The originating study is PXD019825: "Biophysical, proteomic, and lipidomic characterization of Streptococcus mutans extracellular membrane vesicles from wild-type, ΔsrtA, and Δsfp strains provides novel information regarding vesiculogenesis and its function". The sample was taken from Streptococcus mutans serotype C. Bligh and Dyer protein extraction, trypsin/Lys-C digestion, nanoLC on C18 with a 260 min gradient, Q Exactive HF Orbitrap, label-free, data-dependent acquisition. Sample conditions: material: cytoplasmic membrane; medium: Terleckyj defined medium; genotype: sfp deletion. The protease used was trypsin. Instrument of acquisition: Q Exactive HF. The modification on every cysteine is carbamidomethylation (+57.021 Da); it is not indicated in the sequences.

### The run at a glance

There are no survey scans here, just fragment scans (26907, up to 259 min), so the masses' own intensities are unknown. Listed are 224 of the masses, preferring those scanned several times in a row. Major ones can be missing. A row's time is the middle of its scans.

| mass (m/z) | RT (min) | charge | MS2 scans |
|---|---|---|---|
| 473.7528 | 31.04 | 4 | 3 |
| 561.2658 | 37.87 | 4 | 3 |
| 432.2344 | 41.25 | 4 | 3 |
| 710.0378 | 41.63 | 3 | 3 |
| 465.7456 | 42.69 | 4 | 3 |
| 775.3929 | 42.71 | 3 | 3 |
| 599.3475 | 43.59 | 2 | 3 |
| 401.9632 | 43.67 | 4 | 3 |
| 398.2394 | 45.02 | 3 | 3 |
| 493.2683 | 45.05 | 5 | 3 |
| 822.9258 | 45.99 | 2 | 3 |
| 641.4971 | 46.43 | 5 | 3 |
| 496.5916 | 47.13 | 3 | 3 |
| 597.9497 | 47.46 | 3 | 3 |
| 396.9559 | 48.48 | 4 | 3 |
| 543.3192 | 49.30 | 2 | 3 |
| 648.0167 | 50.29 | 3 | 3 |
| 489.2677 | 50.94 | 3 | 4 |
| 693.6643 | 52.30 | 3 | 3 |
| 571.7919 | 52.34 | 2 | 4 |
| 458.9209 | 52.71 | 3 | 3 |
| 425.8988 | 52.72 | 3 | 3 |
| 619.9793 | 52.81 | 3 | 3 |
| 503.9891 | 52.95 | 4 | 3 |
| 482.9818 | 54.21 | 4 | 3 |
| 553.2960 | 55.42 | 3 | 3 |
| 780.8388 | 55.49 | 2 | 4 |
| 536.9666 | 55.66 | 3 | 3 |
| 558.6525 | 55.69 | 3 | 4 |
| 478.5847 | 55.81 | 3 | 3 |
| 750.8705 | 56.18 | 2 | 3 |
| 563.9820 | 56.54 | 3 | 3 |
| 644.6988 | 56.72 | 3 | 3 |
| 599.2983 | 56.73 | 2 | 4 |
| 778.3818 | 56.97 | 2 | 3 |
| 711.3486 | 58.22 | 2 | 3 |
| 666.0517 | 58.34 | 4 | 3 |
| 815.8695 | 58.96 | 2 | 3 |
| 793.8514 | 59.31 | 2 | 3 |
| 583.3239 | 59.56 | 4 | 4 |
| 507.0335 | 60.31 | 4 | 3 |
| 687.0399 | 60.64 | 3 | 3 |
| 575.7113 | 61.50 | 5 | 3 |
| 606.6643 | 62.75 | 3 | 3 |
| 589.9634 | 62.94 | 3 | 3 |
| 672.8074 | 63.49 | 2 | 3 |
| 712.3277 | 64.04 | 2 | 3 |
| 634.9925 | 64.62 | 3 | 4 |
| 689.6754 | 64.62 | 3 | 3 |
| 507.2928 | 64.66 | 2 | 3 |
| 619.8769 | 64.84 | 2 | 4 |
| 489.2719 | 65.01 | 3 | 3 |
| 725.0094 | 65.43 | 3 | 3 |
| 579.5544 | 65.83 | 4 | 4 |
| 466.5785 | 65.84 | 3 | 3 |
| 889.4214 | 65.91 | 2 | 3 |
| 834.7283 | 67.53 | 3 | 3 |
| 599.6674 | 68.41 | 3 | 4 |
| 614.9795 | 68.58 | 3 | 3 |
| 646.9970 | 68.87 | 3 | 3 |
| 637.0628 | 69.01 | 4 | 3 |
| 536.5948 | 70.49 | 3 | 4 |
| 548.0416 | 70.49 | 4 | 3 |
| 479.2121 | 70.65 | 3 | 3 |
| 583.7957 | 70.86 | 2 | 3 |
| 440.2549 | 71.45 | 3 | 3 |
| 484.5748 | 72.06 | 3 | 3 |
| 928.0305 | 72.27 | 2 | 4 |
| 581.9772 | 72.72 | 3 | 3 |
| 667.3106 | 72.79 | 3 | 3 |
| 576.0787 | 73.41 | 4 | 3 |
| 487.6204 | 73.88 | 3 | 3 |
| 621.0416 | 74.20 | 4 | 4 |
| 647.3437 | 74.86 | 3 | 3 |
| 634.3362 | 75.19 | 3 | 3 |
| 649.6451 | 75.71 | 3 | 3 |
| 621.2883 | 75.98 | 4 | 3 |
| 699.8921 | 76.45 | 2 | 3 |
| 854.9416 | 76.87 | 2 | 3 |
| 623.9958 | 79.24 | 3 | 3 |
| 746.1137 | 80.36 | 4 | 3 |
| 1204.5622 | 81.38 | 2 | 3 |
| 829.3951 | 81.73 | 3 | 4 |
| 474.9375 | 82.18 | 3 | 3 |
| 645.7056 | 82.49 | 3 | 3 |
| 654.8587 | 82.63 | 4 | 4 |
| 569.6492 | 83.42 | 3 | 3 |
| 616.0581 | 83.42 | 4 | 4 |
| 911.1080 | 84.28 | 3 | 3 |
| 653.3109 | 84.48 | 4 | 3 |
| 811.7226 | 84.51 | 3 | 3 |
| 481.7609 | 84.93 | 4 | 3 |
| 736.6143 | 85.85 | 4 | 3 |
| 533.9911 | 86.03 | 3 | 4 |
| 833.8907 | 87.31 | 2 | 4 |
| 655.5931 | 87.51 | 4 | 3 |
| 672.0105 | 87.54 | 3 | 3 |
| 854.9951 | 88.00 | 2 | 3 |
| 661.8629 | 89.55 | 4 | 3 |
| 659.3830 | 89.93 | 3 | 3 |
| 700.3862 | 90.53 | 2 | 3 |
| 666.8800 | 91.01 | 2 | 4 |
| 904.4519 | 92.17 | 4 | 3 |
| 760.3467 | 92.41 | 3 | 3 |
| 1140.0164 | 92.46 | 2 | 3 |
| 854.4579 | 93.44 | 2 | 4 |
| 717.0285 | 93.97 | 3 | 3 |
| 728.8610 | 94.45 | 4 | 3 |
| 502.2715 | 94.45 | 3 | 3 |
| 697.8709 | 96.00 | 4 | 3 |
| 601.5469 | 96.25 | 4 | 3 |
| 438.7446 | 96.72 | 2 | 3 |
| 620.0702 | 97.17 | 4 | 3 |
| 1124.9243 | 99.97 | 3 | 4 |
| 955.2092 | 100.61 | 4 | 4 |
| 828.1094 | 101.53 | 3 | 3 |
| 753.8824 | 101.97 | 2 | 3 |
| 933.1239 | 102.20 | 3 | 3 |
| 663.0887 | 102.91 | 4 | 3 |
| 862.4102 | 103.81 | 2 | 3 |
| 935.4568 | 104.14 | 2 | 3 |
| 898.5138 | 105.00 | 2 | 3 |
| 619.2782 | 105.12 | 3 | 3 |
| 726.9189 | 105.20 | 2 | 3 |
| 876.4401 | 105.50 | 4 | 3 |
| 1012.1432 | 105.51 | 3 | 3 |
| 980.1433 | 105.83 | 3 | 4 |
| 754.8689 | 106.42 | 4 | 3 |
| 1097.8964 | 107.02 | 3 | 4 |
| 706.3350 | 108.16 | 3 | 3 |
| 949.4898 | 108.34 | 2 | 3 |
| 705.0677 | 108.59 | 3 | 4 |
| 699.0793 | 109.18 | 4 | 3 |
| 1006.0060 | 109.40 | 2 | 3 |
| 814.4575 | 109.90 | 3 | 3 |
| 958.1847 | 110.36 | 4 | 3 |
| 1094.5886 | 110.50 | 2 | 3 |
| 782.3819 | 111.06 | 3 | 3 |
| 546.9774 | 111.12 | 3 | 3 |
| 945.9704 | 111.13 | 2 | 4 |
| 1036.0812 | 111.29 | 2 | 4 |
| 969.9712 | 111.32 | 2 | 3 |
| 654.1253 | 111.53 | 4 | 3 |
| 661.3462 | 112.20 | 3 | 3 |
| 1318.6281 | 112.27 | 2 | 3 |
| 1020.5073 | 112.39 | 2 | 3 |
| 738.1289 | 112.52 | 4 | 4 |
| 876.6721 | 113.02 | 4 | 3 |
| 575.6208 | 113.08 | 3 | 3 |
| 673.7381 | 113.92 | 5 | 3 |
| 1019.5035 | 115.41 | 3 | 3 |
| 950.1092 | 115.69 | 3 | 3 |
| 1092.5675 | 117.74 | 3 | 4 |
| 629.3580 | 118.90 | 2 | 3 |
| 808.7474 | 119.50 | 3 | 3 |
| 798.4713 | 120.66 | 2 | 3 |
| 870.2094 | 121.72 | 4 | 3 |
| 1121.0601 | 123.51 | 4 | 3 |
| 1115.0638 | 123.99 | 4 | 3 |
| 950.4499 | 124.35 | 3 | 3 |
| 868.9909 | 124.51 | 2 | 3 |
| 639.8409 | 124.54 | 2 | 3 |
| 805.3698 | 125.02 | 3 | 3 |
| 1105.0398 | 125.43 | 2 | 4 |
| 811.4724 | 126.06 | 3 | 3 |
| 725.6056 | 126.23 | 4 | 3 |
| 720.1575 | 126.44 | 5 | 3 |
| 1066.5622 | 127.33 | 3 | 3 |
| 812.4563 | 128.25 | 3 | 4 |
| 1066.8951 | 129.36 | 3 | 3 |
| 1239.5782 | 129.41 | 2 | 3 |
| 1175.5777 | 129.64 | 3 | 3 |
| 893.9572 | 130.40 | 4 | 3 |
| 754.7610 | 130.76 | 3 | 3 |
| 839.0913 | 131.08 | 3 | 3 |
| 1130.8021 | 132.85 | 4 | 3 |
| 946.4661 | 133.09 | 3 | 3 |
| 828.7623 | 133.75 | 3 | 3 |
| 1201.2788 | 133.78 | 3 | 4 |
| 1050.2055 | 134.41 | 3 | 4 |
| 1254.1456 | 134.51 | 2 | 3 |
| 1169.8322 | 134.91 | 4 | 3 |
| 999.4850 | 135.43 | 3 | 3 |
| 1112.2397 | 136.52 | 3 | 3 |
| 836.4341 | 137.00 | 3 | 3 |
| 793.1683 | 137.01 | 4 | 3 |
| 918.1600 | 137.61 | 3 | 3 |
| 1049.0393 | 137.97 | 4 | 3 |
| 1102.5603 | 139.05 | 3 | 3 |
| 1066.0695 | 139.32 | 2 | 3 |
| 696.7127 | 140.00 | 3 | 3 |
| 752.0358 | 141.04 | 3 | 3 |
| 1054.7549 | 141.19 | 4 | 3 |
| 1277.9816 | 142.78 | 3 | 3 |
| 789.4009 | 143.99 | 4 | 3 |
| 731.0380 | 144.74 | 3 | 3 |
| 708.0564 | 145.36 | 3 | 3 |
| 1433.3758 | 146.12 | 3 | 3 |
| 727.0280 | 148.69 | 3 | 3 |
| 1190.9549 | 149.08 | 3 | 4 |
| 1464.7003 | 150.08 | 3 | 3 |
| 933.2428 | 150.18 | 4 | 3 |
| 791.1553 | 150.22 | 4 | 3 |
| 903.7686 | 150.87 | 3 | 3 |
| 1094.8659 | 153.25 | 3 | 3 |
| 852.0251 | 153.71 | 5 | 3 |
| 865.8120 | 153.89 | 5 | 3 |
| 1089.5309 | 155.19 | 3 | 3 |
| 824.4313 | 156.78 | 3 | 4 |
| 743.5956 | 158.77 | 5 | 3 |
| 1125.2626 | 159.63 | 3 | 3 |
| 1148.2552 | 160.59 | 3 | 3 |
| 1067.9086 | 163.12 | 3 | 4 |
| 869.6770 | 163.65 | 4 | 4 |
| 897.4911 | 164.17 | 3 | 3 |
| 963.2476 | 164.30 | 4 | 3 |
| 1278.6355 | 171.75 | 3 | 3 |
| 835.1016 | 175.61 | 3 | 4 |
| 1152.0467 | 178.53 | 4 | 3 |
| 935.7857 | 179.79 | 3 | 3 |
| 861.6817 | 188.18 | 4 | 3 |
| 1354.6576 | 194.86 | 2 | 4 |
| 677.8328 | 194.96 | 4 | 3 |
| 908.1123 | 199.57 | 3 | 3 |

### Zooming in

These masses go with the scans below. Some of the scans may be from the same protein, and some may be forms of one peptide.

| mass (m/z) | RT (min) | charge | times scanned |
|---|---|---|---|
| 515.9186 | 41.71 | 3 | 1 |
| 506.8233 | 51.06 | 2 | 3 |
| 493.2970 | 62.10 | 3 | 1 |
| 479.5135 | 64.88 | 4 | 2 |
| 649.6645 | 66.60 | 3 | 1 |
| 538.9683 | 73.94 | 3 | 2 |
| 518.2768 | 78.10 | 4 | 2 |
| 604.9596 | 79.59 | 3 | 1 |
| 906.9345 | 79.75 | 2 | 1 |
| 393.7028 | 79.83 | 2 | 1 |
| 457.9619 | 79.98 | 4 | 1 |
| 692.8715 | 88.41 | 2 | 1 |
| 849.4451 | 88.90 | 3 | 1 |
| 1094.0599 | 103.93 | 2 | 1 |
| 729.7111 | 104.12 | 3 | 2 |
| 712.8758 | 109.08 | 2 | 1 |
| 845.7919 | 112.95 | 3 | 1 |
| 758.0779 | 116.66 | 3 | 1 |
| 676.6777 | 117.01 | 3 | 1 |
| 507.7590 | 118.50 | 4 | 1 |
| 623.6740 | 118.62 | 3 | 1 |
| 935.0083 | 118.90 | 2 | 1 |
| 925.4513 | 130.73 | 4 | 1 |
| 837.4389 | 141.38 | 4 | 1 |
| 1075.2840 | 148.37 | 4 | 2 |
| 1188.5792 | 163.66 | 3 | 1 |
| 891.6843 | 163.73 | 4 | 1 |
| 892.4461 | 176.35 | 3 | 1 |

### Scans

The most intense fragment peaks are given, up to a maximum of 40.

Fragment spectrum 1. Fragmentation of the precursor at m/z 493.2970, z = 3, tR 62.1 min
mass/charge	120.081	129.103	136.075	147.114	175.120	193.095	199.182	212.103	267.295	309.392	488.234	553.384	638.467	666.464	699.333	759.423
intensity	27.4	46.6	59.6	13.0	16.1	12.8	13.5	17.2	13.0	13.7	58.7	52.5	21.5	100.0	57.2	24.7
Matched peaks:
* 147.114 = y1
* 488.234 = y4
* 699.333 = y6
* 553.384 = b5
* 666.464 = b6
* 129.103 = y1-H2O
* 212.103 = int PN
Likeliest peptide: RIIAVLIPNPEDK [fairly high]

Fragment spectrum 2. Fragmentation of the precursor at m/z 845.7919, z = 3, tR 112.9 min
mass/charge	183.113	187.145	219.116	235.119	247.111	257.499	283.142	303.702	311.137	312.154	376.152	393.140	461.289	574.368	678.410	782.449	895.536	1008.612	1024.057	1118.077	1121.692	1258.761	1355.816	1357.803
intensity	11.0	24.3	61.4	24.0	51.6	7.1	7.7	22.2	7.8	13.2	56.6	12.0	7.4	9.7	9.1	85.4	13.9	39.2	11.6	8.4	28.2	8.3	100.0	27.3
Matched peaks:
* 782.449 = y7
* 895.536 = y8
* 1008.612 = y9
* 1121.692 = y10
* 1258.761 = y11
* 1355.816 = y12
* 678.410 = y12 2+
* 1024.057 = y18 2+
* 247.111 = b2
* 376.152 = b3
* 183.113 = b2-CH4SO
* 312.154 = b3-CH4SO
* 219.116 = a2
* 235.119 = int PH
* 393.140 = int YND
* 461.289 = int IPHL
* 574.368 = int PHLLI
Likeliest peptide: M[Oxidation]VELSVYNDIPHLLIPVVTNPR [fairly high]

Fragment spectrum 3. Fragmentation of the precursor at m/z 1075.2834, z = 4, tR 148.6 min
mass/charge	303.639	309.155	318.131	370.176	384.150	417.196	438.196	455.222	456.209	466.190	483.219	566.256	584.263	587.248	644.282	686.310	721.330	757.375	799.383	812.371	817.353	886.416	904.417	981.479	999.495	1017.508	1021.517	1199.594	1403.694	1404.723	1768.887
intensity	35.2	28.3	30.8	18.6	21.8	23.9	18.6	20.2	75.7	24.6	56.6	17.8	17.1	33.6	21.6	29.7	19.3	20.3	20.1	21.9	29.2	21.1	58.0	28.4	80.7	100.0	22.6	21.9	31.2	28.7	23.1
Matched peaks: none made
Likeliest peptide: unassigned

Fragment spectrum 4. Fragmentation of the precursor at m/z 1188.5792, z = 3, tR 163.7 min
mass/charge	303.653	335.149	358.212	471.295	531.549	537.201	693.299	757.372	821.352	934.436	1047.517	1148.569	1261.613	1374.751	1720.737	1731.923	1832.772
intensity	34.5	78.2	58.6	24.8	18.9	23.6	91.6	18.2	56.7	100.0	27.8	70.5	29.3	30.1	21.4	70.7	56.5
Matched peaks:
* 335.149 = y2
* 537.201 = y4
* 693.299 = y6
* 821.352 = y7
* 934.436 = y8
* 1047.517 = y9
* 1148.569 = y10
* 1374.751 = y12
* 1731.923 = y15
* 1832.772 = b15
* 358.212 = int PLF
* 471.295 = int LPLF
Likeliest peptide: FAYTYDKNEEEEAELPLFLLTLIQGVSDCR [fairly high]

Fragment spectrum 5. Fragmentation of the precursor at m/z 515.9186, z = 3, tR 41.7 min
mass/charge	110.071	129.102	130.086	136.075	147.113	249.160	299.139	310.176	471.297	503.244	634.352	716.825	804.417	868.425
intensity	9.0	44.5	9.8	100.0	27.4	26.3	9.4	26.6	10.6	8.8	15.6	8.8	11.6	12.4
Matched peaks:
* 147.113 = y1
* 471.297 = y5
* 634.352 = y6
* 868.425 = y8
* 503.244 = y9 2+
* 716.825 = y12 2+
* 129.102 = y1-H2O
* 130.086 = y1-NH3
* 249.160 = a2
* 110.071 = imm(H)
* 136.075 = imm(Y)
Likeliest peptide: IYYTHSM[Oxidation]YPGGLK [high]

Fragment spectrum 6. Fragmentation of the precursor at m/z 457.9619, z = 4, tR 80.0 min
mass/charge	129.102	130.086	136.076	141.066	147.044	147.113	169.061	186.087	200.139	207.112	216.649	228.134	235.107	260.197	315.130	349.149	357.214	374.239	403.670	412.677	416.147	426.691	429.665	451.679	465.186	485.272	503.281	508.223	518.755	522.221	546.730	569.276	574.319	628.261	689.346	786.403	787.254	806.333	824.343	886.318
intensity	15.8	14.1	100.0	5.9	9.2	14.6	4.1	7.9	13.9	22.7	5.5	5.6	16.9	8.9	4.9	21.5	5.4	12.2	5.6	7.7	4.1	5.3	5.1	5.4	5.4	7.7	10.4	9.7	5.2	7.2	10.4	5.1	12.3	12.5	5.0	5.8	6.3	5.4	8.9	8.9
Matched peaks: none made
Likeliest peptide: unassigned

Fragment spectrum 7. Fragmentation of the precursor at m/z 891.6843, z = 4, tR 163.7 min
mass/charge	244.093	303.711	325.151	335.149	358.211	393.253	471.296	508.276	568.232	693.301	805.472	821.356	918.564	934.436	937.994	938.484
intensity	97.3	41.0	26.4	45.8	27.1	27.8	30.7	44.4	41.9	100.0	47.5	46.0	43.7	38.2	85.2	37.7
Same neutral mass as scan 4, in a different charge state and at about the same time. Recurring here: scan 4's y2, y6, y7 and y8.
Matched peaks:
* 335.149 = y2
* 693.301 = y6
* 821.356 = y7
* 934.436 = y8
* 358.211 = int PLF
* 471.296 = int LPLF
Likeliest peptide: FAYTYDKNEEEEAELPLFLLTLIQGVSDCR [low]

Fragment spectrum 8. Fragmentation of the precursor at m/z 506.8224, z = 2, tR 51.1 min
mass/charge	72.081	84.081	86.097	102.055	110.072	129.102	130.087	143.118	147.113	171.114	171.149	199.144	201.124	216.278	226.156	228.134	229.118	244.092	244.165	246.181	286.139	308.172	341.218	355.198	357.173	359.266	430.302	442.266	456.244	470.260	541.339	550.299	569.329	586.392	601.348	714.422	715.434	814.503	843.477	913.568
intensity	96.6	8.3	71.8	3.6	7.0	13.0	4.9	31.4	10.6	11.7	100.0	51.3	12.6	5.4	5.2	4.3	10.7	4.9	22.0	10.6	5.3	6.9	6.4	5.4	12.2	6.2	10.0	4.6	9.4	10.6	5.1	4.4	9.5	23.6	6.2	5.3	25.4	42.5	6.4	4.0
Matched peaks:
* 147.113 = y1
* 246.181 = y2
* 359.266 = y3
* 430.302 = y4
* 586.392 = y6
* 715.434 = y7
* 814.503 = y8
* 913.568 = y9
* 199.144 = b2
* 129.102 = y1-H2O
* 130.087 = y1-NH3
* 171.149 = a2
* 143.118 = int VA-CO
* 171.114 = int VA
* 201.124 = int VE-CO
* 228.134 = int GVA
* 229.118 = int VE
* 286.139 = int VEG
* 341.218 = int GVAI
* 72.081 = imm(V)
* 84.081 = imm(K-NH3)
* 86.097 = imm(L/I)
* 102.055 = imm(E)
Likeliest peptide: VVVEGVAIVK [high]

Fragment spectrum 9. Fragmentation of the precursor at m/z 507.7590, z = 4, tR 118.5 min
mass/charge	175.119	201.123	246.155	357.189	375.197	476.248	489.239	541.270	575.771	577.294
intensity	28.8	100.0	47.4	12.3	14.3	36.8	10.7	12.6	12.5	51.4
Matched peaks:
* 175.119 = y1
* 246.155 = y2
* 575.771 = y11 2+
Likeliest peptide: AFQALFSLEFGGDNLTAAR [low]

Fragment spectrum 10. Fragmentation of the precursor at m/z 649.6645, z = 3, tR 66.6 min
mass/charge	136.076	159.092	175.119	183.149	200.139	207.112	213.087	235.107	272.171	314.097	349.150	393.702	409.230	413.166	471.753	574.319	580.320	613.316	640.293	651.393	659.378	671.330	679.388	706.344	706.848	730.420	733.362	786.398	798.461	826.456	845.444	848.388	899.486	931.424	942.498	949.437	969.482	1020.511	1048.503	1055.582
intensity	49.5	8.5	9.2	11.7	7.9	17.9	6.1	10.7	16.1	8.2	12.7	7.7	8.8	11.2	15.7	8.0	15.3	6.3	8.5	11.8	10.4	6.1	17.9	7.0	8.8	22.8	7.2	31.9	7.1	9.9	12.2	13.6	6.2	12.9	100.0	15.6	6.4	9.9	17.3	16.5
Matched peaks: none made
Likeliest peptide: no peptide assigned

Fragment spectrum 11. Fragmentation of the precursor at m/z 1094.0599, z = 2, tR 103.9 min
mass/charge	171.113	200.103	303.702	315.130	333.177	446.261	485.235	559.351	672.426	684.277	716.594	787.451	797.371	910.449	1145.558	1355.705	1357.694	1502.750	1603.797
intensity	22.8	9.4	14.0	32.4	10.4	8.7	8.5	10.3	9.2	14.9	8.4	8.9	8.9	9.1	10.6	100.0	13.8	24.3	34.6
Matched peaks:
* 333.177 = y3
* 446.261 = y4
* 559.351 = y5
* 672.426 = y6
* 787.451 = y7
* 1145.558 = y10
* 1355.705 = y12
* 1502.750 = y13
* 1603.797 = y14
* 171.113 = b2
* 485.235 = b5
* 200.103 = int AQ
* 315.130 = int AQD
Likeliest peptide: AVAQDVTFPLNEDDIILGEK [high]

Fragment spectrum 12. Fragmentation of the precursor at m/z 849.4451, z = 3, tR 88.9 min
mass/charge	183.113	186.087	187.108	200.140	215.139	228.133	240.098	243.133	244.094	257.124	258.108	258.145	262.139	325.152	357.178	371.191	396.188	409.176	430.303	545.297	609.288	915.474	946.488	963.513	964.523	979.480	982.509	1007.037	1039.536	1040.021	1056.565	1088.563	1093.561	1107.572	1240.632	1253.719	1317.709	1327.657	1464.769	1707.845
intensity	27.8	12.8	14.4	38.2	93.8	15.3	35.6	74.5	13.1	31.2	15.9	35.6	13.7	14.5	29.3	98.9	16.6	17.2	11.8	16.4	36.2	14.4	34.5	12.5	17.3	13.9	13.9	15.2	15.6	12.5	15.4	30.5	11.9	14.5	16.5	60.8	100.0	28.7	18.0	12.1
Matched peaks:
* 262.139 = y2
* 409.176 = y3
* 609.288 = y5
* 979.480 = y8
* 1107.572 = y9
* 1317.709 = y11
* 1464.769 = y12
* 1707.845 = y14
* 946.488 = y16 2+
* 1088.563 = y19 2+
* 243.133 = b2
* 371.191 = b3
* 915.474 = y8-CH4SO
* 1056.565 = y19-CH4SO 2+
* 215.139 = a2
* 186.087 = int NA
* 200.140 = int QV-CO
* 228.133 = int QV
* 240.098 = int EQ-H2O
* 244.094 = int DQ
* 257.124 = int NAA
* 258.108 = int EQ
* 258.145 = int KE
* 357.178 = int EQV
Likeliest peptide: IEQVNAALDQFPLKEQISLM[Oxidation]DK [high]

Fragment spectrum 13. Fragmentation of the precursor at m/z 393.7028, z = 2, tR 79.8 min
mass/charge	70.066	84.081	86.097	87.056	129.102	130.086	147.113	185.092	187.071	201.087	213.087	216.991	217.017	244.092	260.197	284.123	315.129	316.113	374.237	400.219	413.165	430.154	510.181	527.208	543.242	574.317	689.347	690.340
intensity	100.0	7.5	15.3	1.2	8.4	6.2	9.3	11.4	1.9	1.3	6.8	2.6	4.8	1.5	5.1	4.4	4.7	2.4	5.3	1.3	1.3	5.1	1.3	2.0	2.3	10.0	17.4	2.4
Matched peaks:
* 147.113 = y1
* 260.197 = y2
* 374.237 = y3
* 574.317 = y5
* 689.347 = y6
* 213.087 = b2
* 284.123 = b3
* 413.165 = b4
* 527.208 = b5
* 129.102 = y1-H2O
* 130.086 = y1-NH3
* 510.181 = b5-NH3
* 185.092 = a2
* 187.071 = int DA
* 201.087 = int AE
* 244.092 = int EN
* 315.129 = int AEN
* 316.113 = int DAE
* 430.154 = int DAEN
* 70.066 = imm(P)
* 84.081 = imm(K-NH3)
* 86.097 = imm(L/I)
* 87.056 = imm(N)
Likeliest peptide: PDAENLK [high]

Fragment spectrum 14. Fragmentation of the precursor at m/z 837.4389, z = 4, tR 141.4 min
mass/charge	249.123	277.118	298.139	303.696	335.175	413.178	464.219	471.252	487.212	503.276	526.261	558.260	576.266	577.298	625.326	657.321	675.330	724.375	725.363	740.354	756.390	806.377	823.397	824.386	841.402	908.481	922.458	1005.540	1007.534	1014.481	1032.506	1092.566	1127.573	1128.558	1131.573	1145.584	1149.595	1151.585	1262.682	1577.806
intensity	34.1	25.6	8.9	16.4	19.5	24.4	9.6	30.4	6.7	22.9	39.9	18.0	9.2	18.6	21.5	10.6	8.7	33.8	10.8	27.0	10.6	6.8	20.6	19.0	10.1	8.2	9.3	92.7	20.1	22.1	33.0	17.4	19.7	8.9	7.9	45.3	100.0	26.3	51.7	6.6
Matched peaks: none made
Likeliest peptide: no peptide assigned

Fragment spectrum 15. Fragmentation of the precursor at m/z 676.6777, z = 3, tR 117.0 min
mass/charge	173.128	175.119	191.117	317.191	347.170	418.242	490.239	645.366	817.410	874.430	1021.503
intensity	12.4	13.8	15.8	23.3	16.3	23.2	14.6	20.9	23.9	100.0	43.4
Matched peaks:
* 175.119 = y1
* 317.191 = y3
* 418.242 = y4
* 645.366 = y6
* 817.410 = y8
* 874.430 = y9
* 1021.503 = y10
* 347.170 = b3
* 191.117 = a2
Likeliest peptide: AFQALFSLEFGGDNLTAAR [fairly high]

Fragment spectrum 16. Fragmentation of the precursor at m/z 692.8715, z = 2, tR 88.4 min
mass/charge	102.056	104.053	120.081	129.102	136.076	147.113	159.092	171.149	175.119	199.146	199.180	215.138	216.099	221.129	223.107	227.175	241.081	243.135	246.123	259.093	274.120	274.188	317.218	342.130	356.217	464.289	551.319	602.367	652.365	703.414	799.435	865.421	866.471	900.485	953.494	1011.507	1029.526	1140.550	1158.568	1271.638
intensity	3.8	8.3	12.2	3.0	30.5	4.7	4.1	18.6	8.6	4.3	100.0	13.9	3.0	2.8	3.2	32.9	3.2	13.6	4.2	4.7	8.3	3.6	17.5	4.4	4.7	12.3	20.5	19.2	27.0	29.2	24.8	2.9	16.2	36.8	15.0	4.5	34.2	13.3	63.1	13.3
Matched peaks:
* 147.113 = y1
* 317.218 = y3
* 464.289 = y4
* 551.319 = y5
* 652.365 = y6
* 799.435 = y7
* 900.485 = y8
* 1029.526 = y9
* 1158.568 = y10
* 1271.638 = y11
* 227.175 = b2
* 356.217 = b3
* 129.102 = y1-H2O
* 1011.507 = y9-H2O
* 1140.550 = y10-H2O
* 199.180 = a2
* 215.138 = int LE-CO
* 241.081 = int EE-H2O
* 243.135 = int LE
* 259.093 = int EE
* 102.056 = imm(E)
* 120.081 = imm(F)
Likeliest peptide: ILEETFTSFGIK [high]

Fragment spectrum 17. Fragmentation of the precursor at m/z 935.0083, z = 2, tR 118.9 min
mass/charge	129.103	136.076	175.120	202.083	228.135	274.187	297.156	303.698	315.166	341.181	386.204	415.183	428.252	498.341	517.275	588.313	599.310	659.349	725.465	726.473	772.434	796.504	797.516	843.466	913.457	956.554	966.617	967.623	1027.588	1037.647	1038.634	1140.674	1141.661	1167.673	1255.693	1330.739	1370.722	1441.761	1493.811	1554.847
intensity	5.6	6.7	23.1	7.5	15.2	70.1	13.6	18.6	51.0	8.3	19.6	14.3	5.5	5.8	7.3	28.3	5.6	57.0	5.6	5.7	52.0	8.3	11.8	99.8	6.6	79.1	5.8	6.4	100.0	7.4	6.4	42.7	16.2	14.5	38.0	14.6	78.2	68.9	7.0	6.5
Matched peaks:
* 175.120 = y1
* 274.187 = y2
* 517.275 = y4
* 588.313 = y5
* 659.349 = y6
* 772.434 = y7
* 843.466 = y8
* 956.554 = y9
* 1027.588 = y10
* 1140.674 = y11
* 1255.693 = y12
* 1370.722 = y13
* 1441.761 = y14
* 1554.847 = y15
* 315.166 = b3
* 428.252 = b4
* 913.457 = b9
* 297.156 = b3-H2O
* 202.083 = int SN
* 228.135 = int NL
* 386.204 = int SNLA
* 415.183 = int LADD
Likeliest peptide: ISNLADDLALALAAQDVR [high]

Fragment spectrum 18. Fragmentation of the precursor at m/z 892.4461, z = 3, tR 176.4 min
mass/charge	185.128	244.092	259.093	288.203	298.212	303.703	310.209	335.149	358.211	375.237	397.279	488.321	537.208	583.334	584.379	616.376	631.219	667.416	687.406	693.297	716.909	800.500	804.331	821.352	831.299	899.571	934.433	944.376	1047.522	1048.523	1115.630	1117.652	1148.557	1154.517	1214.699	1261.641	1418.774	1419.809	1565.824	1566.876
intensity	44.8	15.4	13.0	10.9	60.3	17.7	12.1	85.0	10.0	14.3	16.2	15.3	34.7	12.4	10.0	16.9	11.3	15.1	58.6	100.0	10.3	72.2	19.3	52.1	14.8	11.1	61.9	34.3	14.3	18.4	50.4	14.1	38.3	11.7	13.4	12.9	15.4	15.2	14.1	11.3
Relative to scan 4, the neutral mass is about 888.40 Da lighter. The peaks in common include that scan's y2, y4, y6, y7, y8, y9 and y10. Moved by the same mass: scan 4's b15 to 944.376 (b8 here).
Matched peaks:
* 335.149 = y2
* 537.208 = y4
* 693.297 = y6
* 821.352 = y7
* 934.433 = y8
* 1047.522 = y9
* 1148.557 = y10
* 1261.641 = y11
* 244.092 = b2
* 631.219 = b5
* 831.299 = b7
* 944.376 = b8
* 1154.517 = b10
* 804.331 = y7-NH3
* 259.093 = int EE
* 358.211 = int PLF
* 584.379 = int PLFLL
* 1048.523 = y9 isotope
Likeliest peptide: NEEEEAELPLFLLTLIQGVSDCR [high]
Probable second peptide in the scan: AIIVADPGMLQFGFVDTVLAQLSLR/3 at m/z 892.16, with b2 185.128, y2 288.203, b3 298.212, b4 397.279, y4 488.321, y5 616.376, y7 800.500, y8 899.571, y11 1214.699

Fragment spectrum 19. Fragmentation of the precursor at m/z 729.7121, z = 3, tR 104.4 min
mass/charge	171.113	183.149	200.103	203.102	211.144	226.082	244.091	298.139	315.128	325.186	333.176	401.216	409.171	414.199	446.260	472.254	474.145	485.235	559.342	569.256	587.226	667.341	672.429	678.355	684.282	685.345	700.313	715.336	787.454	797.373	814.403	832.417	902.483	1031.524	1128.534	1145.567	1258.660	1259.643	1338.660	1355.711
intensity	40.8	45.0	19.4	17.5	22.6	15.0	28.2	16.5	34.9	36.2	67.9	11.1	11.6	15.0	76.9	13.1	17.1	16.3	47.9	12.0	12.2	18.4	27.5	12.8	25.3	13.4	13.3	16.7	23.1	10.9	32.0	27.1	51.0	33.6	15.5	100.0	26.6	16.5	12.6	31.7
Same neutral mass as scan 11, at another charge and at about the same time. Shared peaks include that scan's b5, y3, y4, y5, y6, y7, y10 and y12.
Matched peaks:
* 333.176 = y3
* 446.260 = y4
* 559.342 = y5
* 672.429 = y6
* 787.454 = y7
* 902.483 = y8
* 1031.524 = y9
* 1145.567 = y10
* 1258.660 = y11
* 1355.711 = y12
* 678.355 = y12 2+
* 171.113 = b2
* 485.235 = b5
* 685.345 = b7
* 832.417 = b8
* 1128.534 = y10-NH3
* 667.341 = b7-H2O
* 814.403 = b8-H2O
* 183.149 = int PL-CO
* 200.103 = int AQ
* 211.144 = int PL
* 244.091 = int QD
* 315.128 = int AQD
* 325.186 = int PLN
* 414.199 = int VAQD
* 472.254 = int FPLN
* 474.145 = int NEDD
* 569.256 = int PLNED
* 684.282 = int PLNEDD
Likeliest peptide: AVAQDVTFPLNEDDIILGEK [high]

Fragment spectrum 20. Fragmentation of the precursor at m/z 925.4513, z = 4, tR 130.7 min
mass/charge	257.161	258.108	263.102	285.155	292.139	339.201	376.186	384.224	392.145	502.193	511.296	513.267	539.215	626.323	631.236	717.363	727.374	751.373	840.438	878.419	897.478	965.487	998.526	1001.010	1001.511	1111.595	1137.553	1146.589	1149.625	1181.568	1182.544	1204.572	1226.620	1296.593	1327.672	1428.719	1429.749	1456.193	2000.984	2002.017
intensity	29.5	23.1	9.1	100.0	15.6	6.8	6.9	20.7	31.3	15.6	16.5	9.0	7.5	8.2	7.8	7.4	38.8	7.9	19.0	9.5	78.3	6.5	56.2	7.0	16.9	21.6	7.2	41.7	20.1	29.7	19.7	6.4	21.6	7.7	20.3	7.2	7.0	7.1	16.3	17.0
Matched peaks:
* 511.296 = y4
* 626.323 = y5
* 727.374 = y6
* 897.478 = y8
* 998.526 = y9
* 1111.595 = y10
* 1226.620 = y11
* 1327.672 = y12
* 1428.719 = y13
* 1001.010 = y18 2+
* 1146.589 = y21 2+
* 1456.193 = y26 2+
* 285.155 = b3
* 384.224 = b4
* 513.267 = b5
* 257.161 = a3
* 258.108 = int EQ
* 263.102 = int FD
* 292.139 = int PGH
* 376.186 = int FID
* 392.145 = int FDE
* 539.215 = int FDEF
Likeliest peptide: GNIVEQFDEFIDPGHPLSQFTTDLTGITDQHVK [fairly high]

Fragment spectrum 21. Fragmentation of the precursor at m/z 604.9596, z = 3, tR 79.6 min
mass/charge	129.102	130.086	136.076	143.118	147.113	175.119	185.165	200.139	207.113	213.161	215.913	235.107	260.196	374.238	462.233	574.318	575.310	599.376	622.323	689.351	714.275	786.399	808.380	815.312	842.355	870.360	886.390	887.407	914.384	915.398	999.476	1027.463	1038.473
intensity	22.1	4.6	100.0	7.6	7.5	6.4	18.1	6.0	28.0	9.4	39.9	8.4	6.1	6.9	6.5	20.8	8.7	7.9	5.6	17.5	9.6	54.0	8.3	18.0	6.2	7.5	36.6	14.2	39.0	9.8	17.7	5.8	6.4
Relative to scan 13, the neutral mass is about 1026.47 Da heavier. The peaks in common include scan 13's y1, y2, y3, y5 and y6.
Matched peaks:
* 147.113 = y1
* 260.196 = y2
* 374.238 = y3
* 574.318 = y5
* 689.351 = y6
* 786.399 = y7
* 235.107 = b2
* 462.233 = b4
* 714.275 = b6
* 815.312 = b7
* 914.384 = b8
* 1027.463 = b9
* 129.102 = y1-H2O
* 130.086 = y1-NH3
* 207.113 = a2
* 886.390 = a8
* 999.476 = a9
* 185.165 = int VI-CO
* 213.161 = int VI
* 136.076 = imm(Y)
Likeliest peptide: YANLDDTVIPDAENLK with a sodium ion in place of a proton (+21.982 Da) (unlocalised) [fairly high]

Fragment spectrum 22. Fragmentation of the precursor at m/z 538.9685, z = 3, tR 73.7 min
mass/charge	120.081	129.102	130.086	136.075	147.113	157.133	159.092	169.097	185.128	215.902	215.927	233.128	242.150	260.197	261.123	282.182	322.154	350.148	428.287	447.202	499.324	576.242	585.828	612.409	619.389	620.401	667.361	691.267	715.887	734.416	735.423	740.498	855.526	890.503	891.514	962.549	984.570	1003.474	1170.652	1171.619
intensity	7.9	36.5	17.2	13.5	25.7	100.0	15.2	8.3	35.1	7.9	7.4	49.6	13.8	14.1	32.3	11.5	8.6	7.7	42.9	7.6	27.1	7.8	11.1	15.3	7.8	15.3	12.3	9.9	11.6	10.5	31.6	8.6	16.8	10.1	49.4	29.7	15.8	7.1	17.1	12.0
Matched peaks:
* 147.113 = y1
* 260.197 = y2
* 428.287 = y4
* 499.324 = y5
* 612.409 = y6
* 740.498 = y7
* 855.526 = y8
* 984.570 = y9
* 1170.652 = y10
* 585.828 = y10 2+
* 667.361 = y11 2+
* 715.887 = y12 2+
* 185.128 = b2
* 282.182 = b3
* 129.102 = y1-H2O
* 130.086 = y1-NH3
* 157.133 = a2
* 169.097 = int AP
* 233.128 = int PY-CO
* 261.123 = int PY
* 322.154 = int YW-CO
* 350.148 = int YW
* 447.202 = int PYW
* 576.242 = int PYWE
* 691.267 = int PYWED
* 136.075 = imm(Y)
* 159.092 = imm(W)
Likeliest peptide: ALPYWEDKIAPALK [high]

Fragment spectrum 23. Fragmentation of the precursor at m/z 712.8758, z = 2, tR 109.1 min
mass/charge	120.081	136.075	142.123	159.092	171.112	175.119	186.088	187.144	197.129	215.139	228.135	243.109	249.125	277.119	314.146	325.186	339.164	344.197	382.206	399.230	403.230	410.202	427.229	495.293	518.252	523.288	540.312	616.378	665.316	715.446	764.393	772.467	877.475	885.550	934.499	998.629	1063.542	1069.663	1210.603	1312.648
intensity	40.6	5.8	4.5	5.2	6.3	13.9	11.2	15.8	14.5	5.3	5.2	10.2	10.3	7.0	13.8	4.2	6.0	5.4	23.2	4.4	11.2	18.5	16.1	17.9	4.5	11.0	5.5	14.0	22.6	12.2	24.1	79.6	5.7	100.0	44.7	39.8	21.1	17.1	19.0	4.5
Matched peaks:
* 175.119 = y1
* 403.230 = y3
* 518.252 = y4
* 665.316 = y5
* 764.393 = y6
* 877.475 = y7
* 934.499 = y8
* 1063.542 = y9
* 1210.603 = y10
* 215.139 = b2
* 197.129 = b2-H2O
* 344.197 = b3-H2O
* 187.144 = a2
* 120.081 = imm(F)
Likeliest peptide: ITFEGLVFDVER [high]
Probable second peptide in the scan: LGANAILGVSIAVAR/2 at m/z 712.93, with b2 171.112, b5 427.229, b6 540.312, y6 616.378, y7 715.446, y8 772.467, y9 885.550, y10 998.629

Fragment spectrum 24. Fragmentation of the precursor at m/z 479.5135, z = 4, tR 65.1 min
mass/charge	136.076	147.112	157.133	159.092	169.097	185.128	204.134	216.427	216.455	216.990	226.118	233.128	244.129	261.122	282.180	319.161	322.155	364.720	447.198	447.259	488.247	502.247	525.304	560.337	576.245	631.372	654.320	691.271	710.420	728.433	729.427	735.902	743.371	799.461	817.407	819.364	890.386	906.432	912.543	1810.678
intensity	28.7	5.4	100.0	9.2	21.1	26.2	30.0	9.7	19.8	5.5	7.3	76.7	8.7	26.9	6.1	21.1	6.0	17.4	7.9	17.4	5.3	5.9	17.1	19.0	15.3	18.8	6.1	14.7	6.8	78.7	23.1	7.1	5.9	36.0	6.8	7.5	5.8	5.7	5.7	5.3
Compared with scan 22, the neutral mass is about 300.14 Da heavier. Shared peaks include scan 22's b2, b3 and y1. Moved by the same mass, divided by the ion's charge: that scan's y2 to 560.337 (y5 here), y4 to 728.433 (y7 here), y5 to 799.461 (y8 here), y6 to 912.543 (y9 here), y10 2+ to 735.902 (y13 2+ here).
Matched peaks:
* 147.112 = y1
* 204.134 = y2
* 319.161 = y3
* 447.259 = y4
* 560.337 = y5
* 631.372 = y6
* 728.433 = y7
* 364.720 = y7 2+
* 799.461 = y8
* 912.543 = y9
* 735.902 = y13 2+
* 185.128 = b2
* 282.180 = b3
* 502.247 = b8 2+
* 710.420 = y7-H2O
* 157.133 = a2
* 169.097 = int AP
* 233.128 = int PY-CO
* 244.129 = int DK
* 261.122 = int PY
* 447.198 = int PYW
* 525.304 = int PALKD
* 576.245 = int PYWE
* 691.271 = int PYWED
* 819.364 = int PYWEDK
* 136.076 = imm(Y)
* 159.092 = imm(W)
Likeliest peptide: ALPYWEDKIAPALKDGK [high]

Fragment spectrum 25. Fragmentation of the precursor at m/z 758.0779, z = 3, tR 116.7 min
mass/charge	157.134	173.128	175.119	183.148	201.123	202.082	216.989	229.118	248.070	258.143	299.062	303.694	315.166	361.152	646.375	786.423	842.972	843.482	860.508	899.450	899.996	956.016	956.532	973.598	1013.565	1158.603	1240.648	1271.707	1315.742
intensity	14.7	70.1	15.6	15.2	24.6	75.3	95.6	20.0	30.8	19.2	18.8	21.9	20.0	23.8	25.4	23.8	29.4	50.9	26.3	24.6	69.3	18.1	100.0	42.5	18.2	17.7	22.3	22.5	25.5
Matched peaks:
* 175.119 = y1
* 786.423 = y13 2+
* 842.972 = y14 2+
* 899.996 = y15 2+
* 956.532 = y16 2+
* 248.070 = b2
* 361.152 = b3
Likeliest peptide: SCLLNINVLENIRPLFNSR [fairly high]
Probable second peptide in the scan: TVNDILTLASLVEK/2 at m/z 758.43, with b2 201.123, b3 315.166, y6 646.375, y8 860.508, y12 1315.742

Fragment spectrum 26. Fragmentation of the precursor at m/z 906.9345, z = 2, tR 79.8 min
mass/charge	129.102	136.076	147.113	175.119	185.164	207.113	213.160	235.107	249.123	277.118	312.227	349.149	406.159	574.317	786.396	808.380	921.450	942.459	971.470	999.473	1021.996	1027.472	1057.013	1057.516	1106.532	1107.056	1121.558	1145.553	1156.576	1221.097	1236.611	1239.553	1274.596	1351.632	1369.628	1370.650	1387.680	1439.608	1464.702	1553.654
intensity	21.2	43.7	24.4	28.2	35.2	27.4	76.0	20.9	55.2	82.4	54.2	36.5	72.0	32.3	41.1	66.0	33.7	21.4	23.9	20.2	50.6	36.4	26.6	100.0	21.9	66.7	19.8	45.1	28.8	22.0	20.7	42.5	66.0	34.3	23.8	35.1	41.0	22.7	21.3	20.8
The same neutral mass as scan 21, at another charge and at about the same time. A modification may sit on another residue here, which would move the fragments between the two sites. Recurring here: that scan's b2, b9, y1, y5 and y7.
Matched peaks:
* 147.113 = y1
* 574.317 = y5
* 786.396 = y7
* 1236.611 = y11
* 1351.632 = y12
* 1464.702 = y13
* 235.107 = b2
* 349.149 = b3
* 1027.472 = b9
* 1239.553 = b11
* 1439.608 = b13
* 1553.654 = b14
* 129.102 = y1-H2O
* 1106.532 = b10-H2O
* 207.113 = a2
* 999.473 = a9
* 136.076 = imm(Y)
Likeliest peptide: YANLDDTVIPDAENLK with a sodium ion in place of a proton (+21.982 Da) (unlocalised) [fairly high]

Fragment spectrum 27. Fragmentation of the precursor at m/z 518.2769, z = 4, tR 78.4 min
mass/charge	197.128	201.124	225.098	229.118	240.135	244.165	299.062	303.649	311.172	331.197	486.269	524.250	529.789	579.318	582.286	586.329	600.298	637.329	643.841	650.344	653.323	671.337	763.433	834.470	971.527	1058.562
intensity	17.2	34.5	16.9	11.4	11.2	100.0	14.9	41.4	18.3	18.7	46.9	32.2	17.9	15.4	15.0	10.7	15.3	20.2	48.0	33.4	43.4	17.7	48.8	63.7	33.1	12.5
Matched peaks: none made
Likeliest peptide: unknown

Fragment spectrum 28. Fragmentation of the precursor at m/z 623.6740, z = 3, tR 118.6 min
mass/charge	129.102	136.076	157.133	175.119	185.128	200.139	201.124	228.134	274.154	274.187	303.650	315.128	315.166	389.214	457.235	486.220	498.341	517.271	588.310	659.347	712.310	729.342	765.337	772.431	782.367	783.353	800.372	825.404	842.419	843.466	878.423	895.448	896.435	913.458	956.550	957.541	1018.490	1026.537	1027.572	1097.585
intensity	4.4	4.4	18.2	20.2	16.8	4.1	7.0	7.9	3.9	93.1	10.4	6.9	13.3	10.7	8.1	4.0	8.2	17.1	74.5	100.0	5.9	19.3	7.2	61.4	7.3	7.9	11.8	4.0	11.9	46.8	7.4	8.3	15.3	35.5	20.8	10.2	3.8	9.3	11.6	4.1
The same neutral mass as scan 17, in a different charge state and at about the same time. Recurring here: scan 17's y1, y2, y4, y5, y6, y7, y8 and y9.
Matched peaks:
* 175.119 = y1
* 274.187 = y2
* 389.214 = y3
* 517.271 = y4
* 588.310 = y5
* 659.347 = y6
* 772.431 = y7
* 843.466 = y8
* 956.550 = y9
* 201.124 = b2
* 315.166 = b3
* 729.342 = b7
* 842.419 = b8
* 913.458 = b9
* 1026.537 = b10
* 1097.585 = b11
* 712.310 = b7-NH3
* 825.404 = b8-NH3
* 895.448 = b9-H2O
* 896.435 = b9-NH3
* 157.133 = int LA-CO
* 185.128 = int LA
* 200.139 = int NL-CO
* 228.134 = int NL
* 315.128 = int AQD
Likeliest peptide: ISNLADDLALALAAQDVR [high]

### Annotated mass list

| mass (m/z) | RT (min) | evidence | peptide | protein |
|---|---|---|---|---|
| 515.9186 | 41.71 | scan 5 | IYYTHSM[Oxidation]YPGGLK | rplM |
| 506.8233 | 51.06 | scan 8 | VVVEGVAIVK | rplX |
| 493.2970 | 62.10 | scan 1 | RIIAVLIPNPEDK | def |
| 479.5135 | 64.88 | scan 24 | ALPYWEDKIAPALKDGK | gpmA |
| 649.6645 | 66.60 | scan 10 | unknown | - |
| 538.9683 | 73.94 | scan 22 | ALPYWEDKIAPALK | gpmA |
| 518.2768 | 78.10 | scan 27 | unknown | - |
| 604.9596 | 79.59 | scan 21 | YANLDDTVIPDAENLK, carrying a sodium ion in place of a proton (+21.982 Da) at an undetermined site | gpmA |
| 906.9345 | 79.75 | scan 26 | YANLDDTVIPDAENLK, carrying a sodium ion in place of a proton (+21.982 Da) at an undetermined site | gpmA |
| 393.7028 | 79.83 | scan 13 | PDAENLK | gpmA |
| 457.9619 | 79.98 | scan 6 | unknown | - |
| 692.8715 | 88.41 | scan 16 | ILEETFTSFGIK | ftsK |
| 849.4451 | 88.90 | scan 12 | IEQVNAALDQFPLKEQISLM[Oxidation]DK | ABC transporter substrate-binding protein/permease (A0AAX1K1S9) |
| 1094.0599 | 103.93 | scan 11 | AVAQDVTFPLNEDDIILGEK | def |
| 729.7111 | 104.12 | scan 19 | AVAQDVTFPLNEDDIILGEK | def |
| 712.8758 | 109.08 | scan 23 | ITFEGLVFDVER | polC |
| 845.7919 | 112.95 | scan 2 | M[Oxidation]VELSVYNDIPHLLIPVVTNPR | ftsK |
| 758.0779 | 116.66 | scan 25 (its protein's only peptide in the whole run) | SCLLNINVLENIRPLFNSR | LytTR family transcriptional regulator DNA-binding domain-containing protein (A0AAX1K0R2) (rests on one peptide) |
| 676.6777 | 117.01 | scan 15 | AFQALFSLEFGGDNLTAAR | nusB |
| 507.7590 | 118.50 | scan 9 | AFQALFSLEFGGDNLTAAR (uncertain) | nusB, if the peptide is right |
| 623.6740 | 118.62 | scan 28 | ISNLADDLALALAAQDVR | ftsK |
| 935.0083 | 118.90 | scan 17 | ISNLADDLALALAAQDVR | ftsK |
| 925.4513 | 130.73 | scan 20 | GNIVEQFDEFIDPGHPLSQFTTDLTGITDQHVK | polC |
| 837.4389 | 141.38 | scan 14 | unknown | - |
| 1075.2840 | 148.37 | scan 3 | unknown | - |
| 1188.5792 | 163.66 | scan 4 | FAYTYDKNEEEEAELPLFLLTLIQGVSDCR | nusB |
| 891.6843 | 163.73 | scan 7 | FAYTYDKNEEEEAELPLFLLTLIQGVSDCR (uncertain) | nusB, if the peptide is right |
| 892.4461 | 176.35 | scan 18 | NEEEEAELPLFLLTLIQGVSDCR | nusB |

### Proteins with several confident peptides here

- Scans 1, 11 and 19: 2 peptides of Peptide deformylase (def, Q8DWC2). These scans cover residues 29-48 and 83-95 of its 204 residues.
- Scans 2, 16, 17 and 28: 3 peptides of DNA translocase FtsK (ftsK, Q8DSX7). These scans cover residues 345-356, 384-401 and 503-524 of its 787 residues.
- Scans 4, 15 and 18: 3 peptides of Transcription antitermination protein NusB (nusB, Q8DSE9). These scans cover residues 16-64 of its 142 residues. Scans 7 and 9 may belong here too.
- Scans 13, 21, 22, 24 and 26: 4 peptides of 2,3-bisphosphoglycerate-dependent phosphoglycerate mutase (gpmA, P59161). These scans cover residues 138-153 and 159-175 of its 230 residues.
- Scans 20 and 23: 2 peptides of DNA polymerase III PolC-type (polC, Q8DWE0). These scans cover residues 242-253 and 453-485 of its 1465 residues.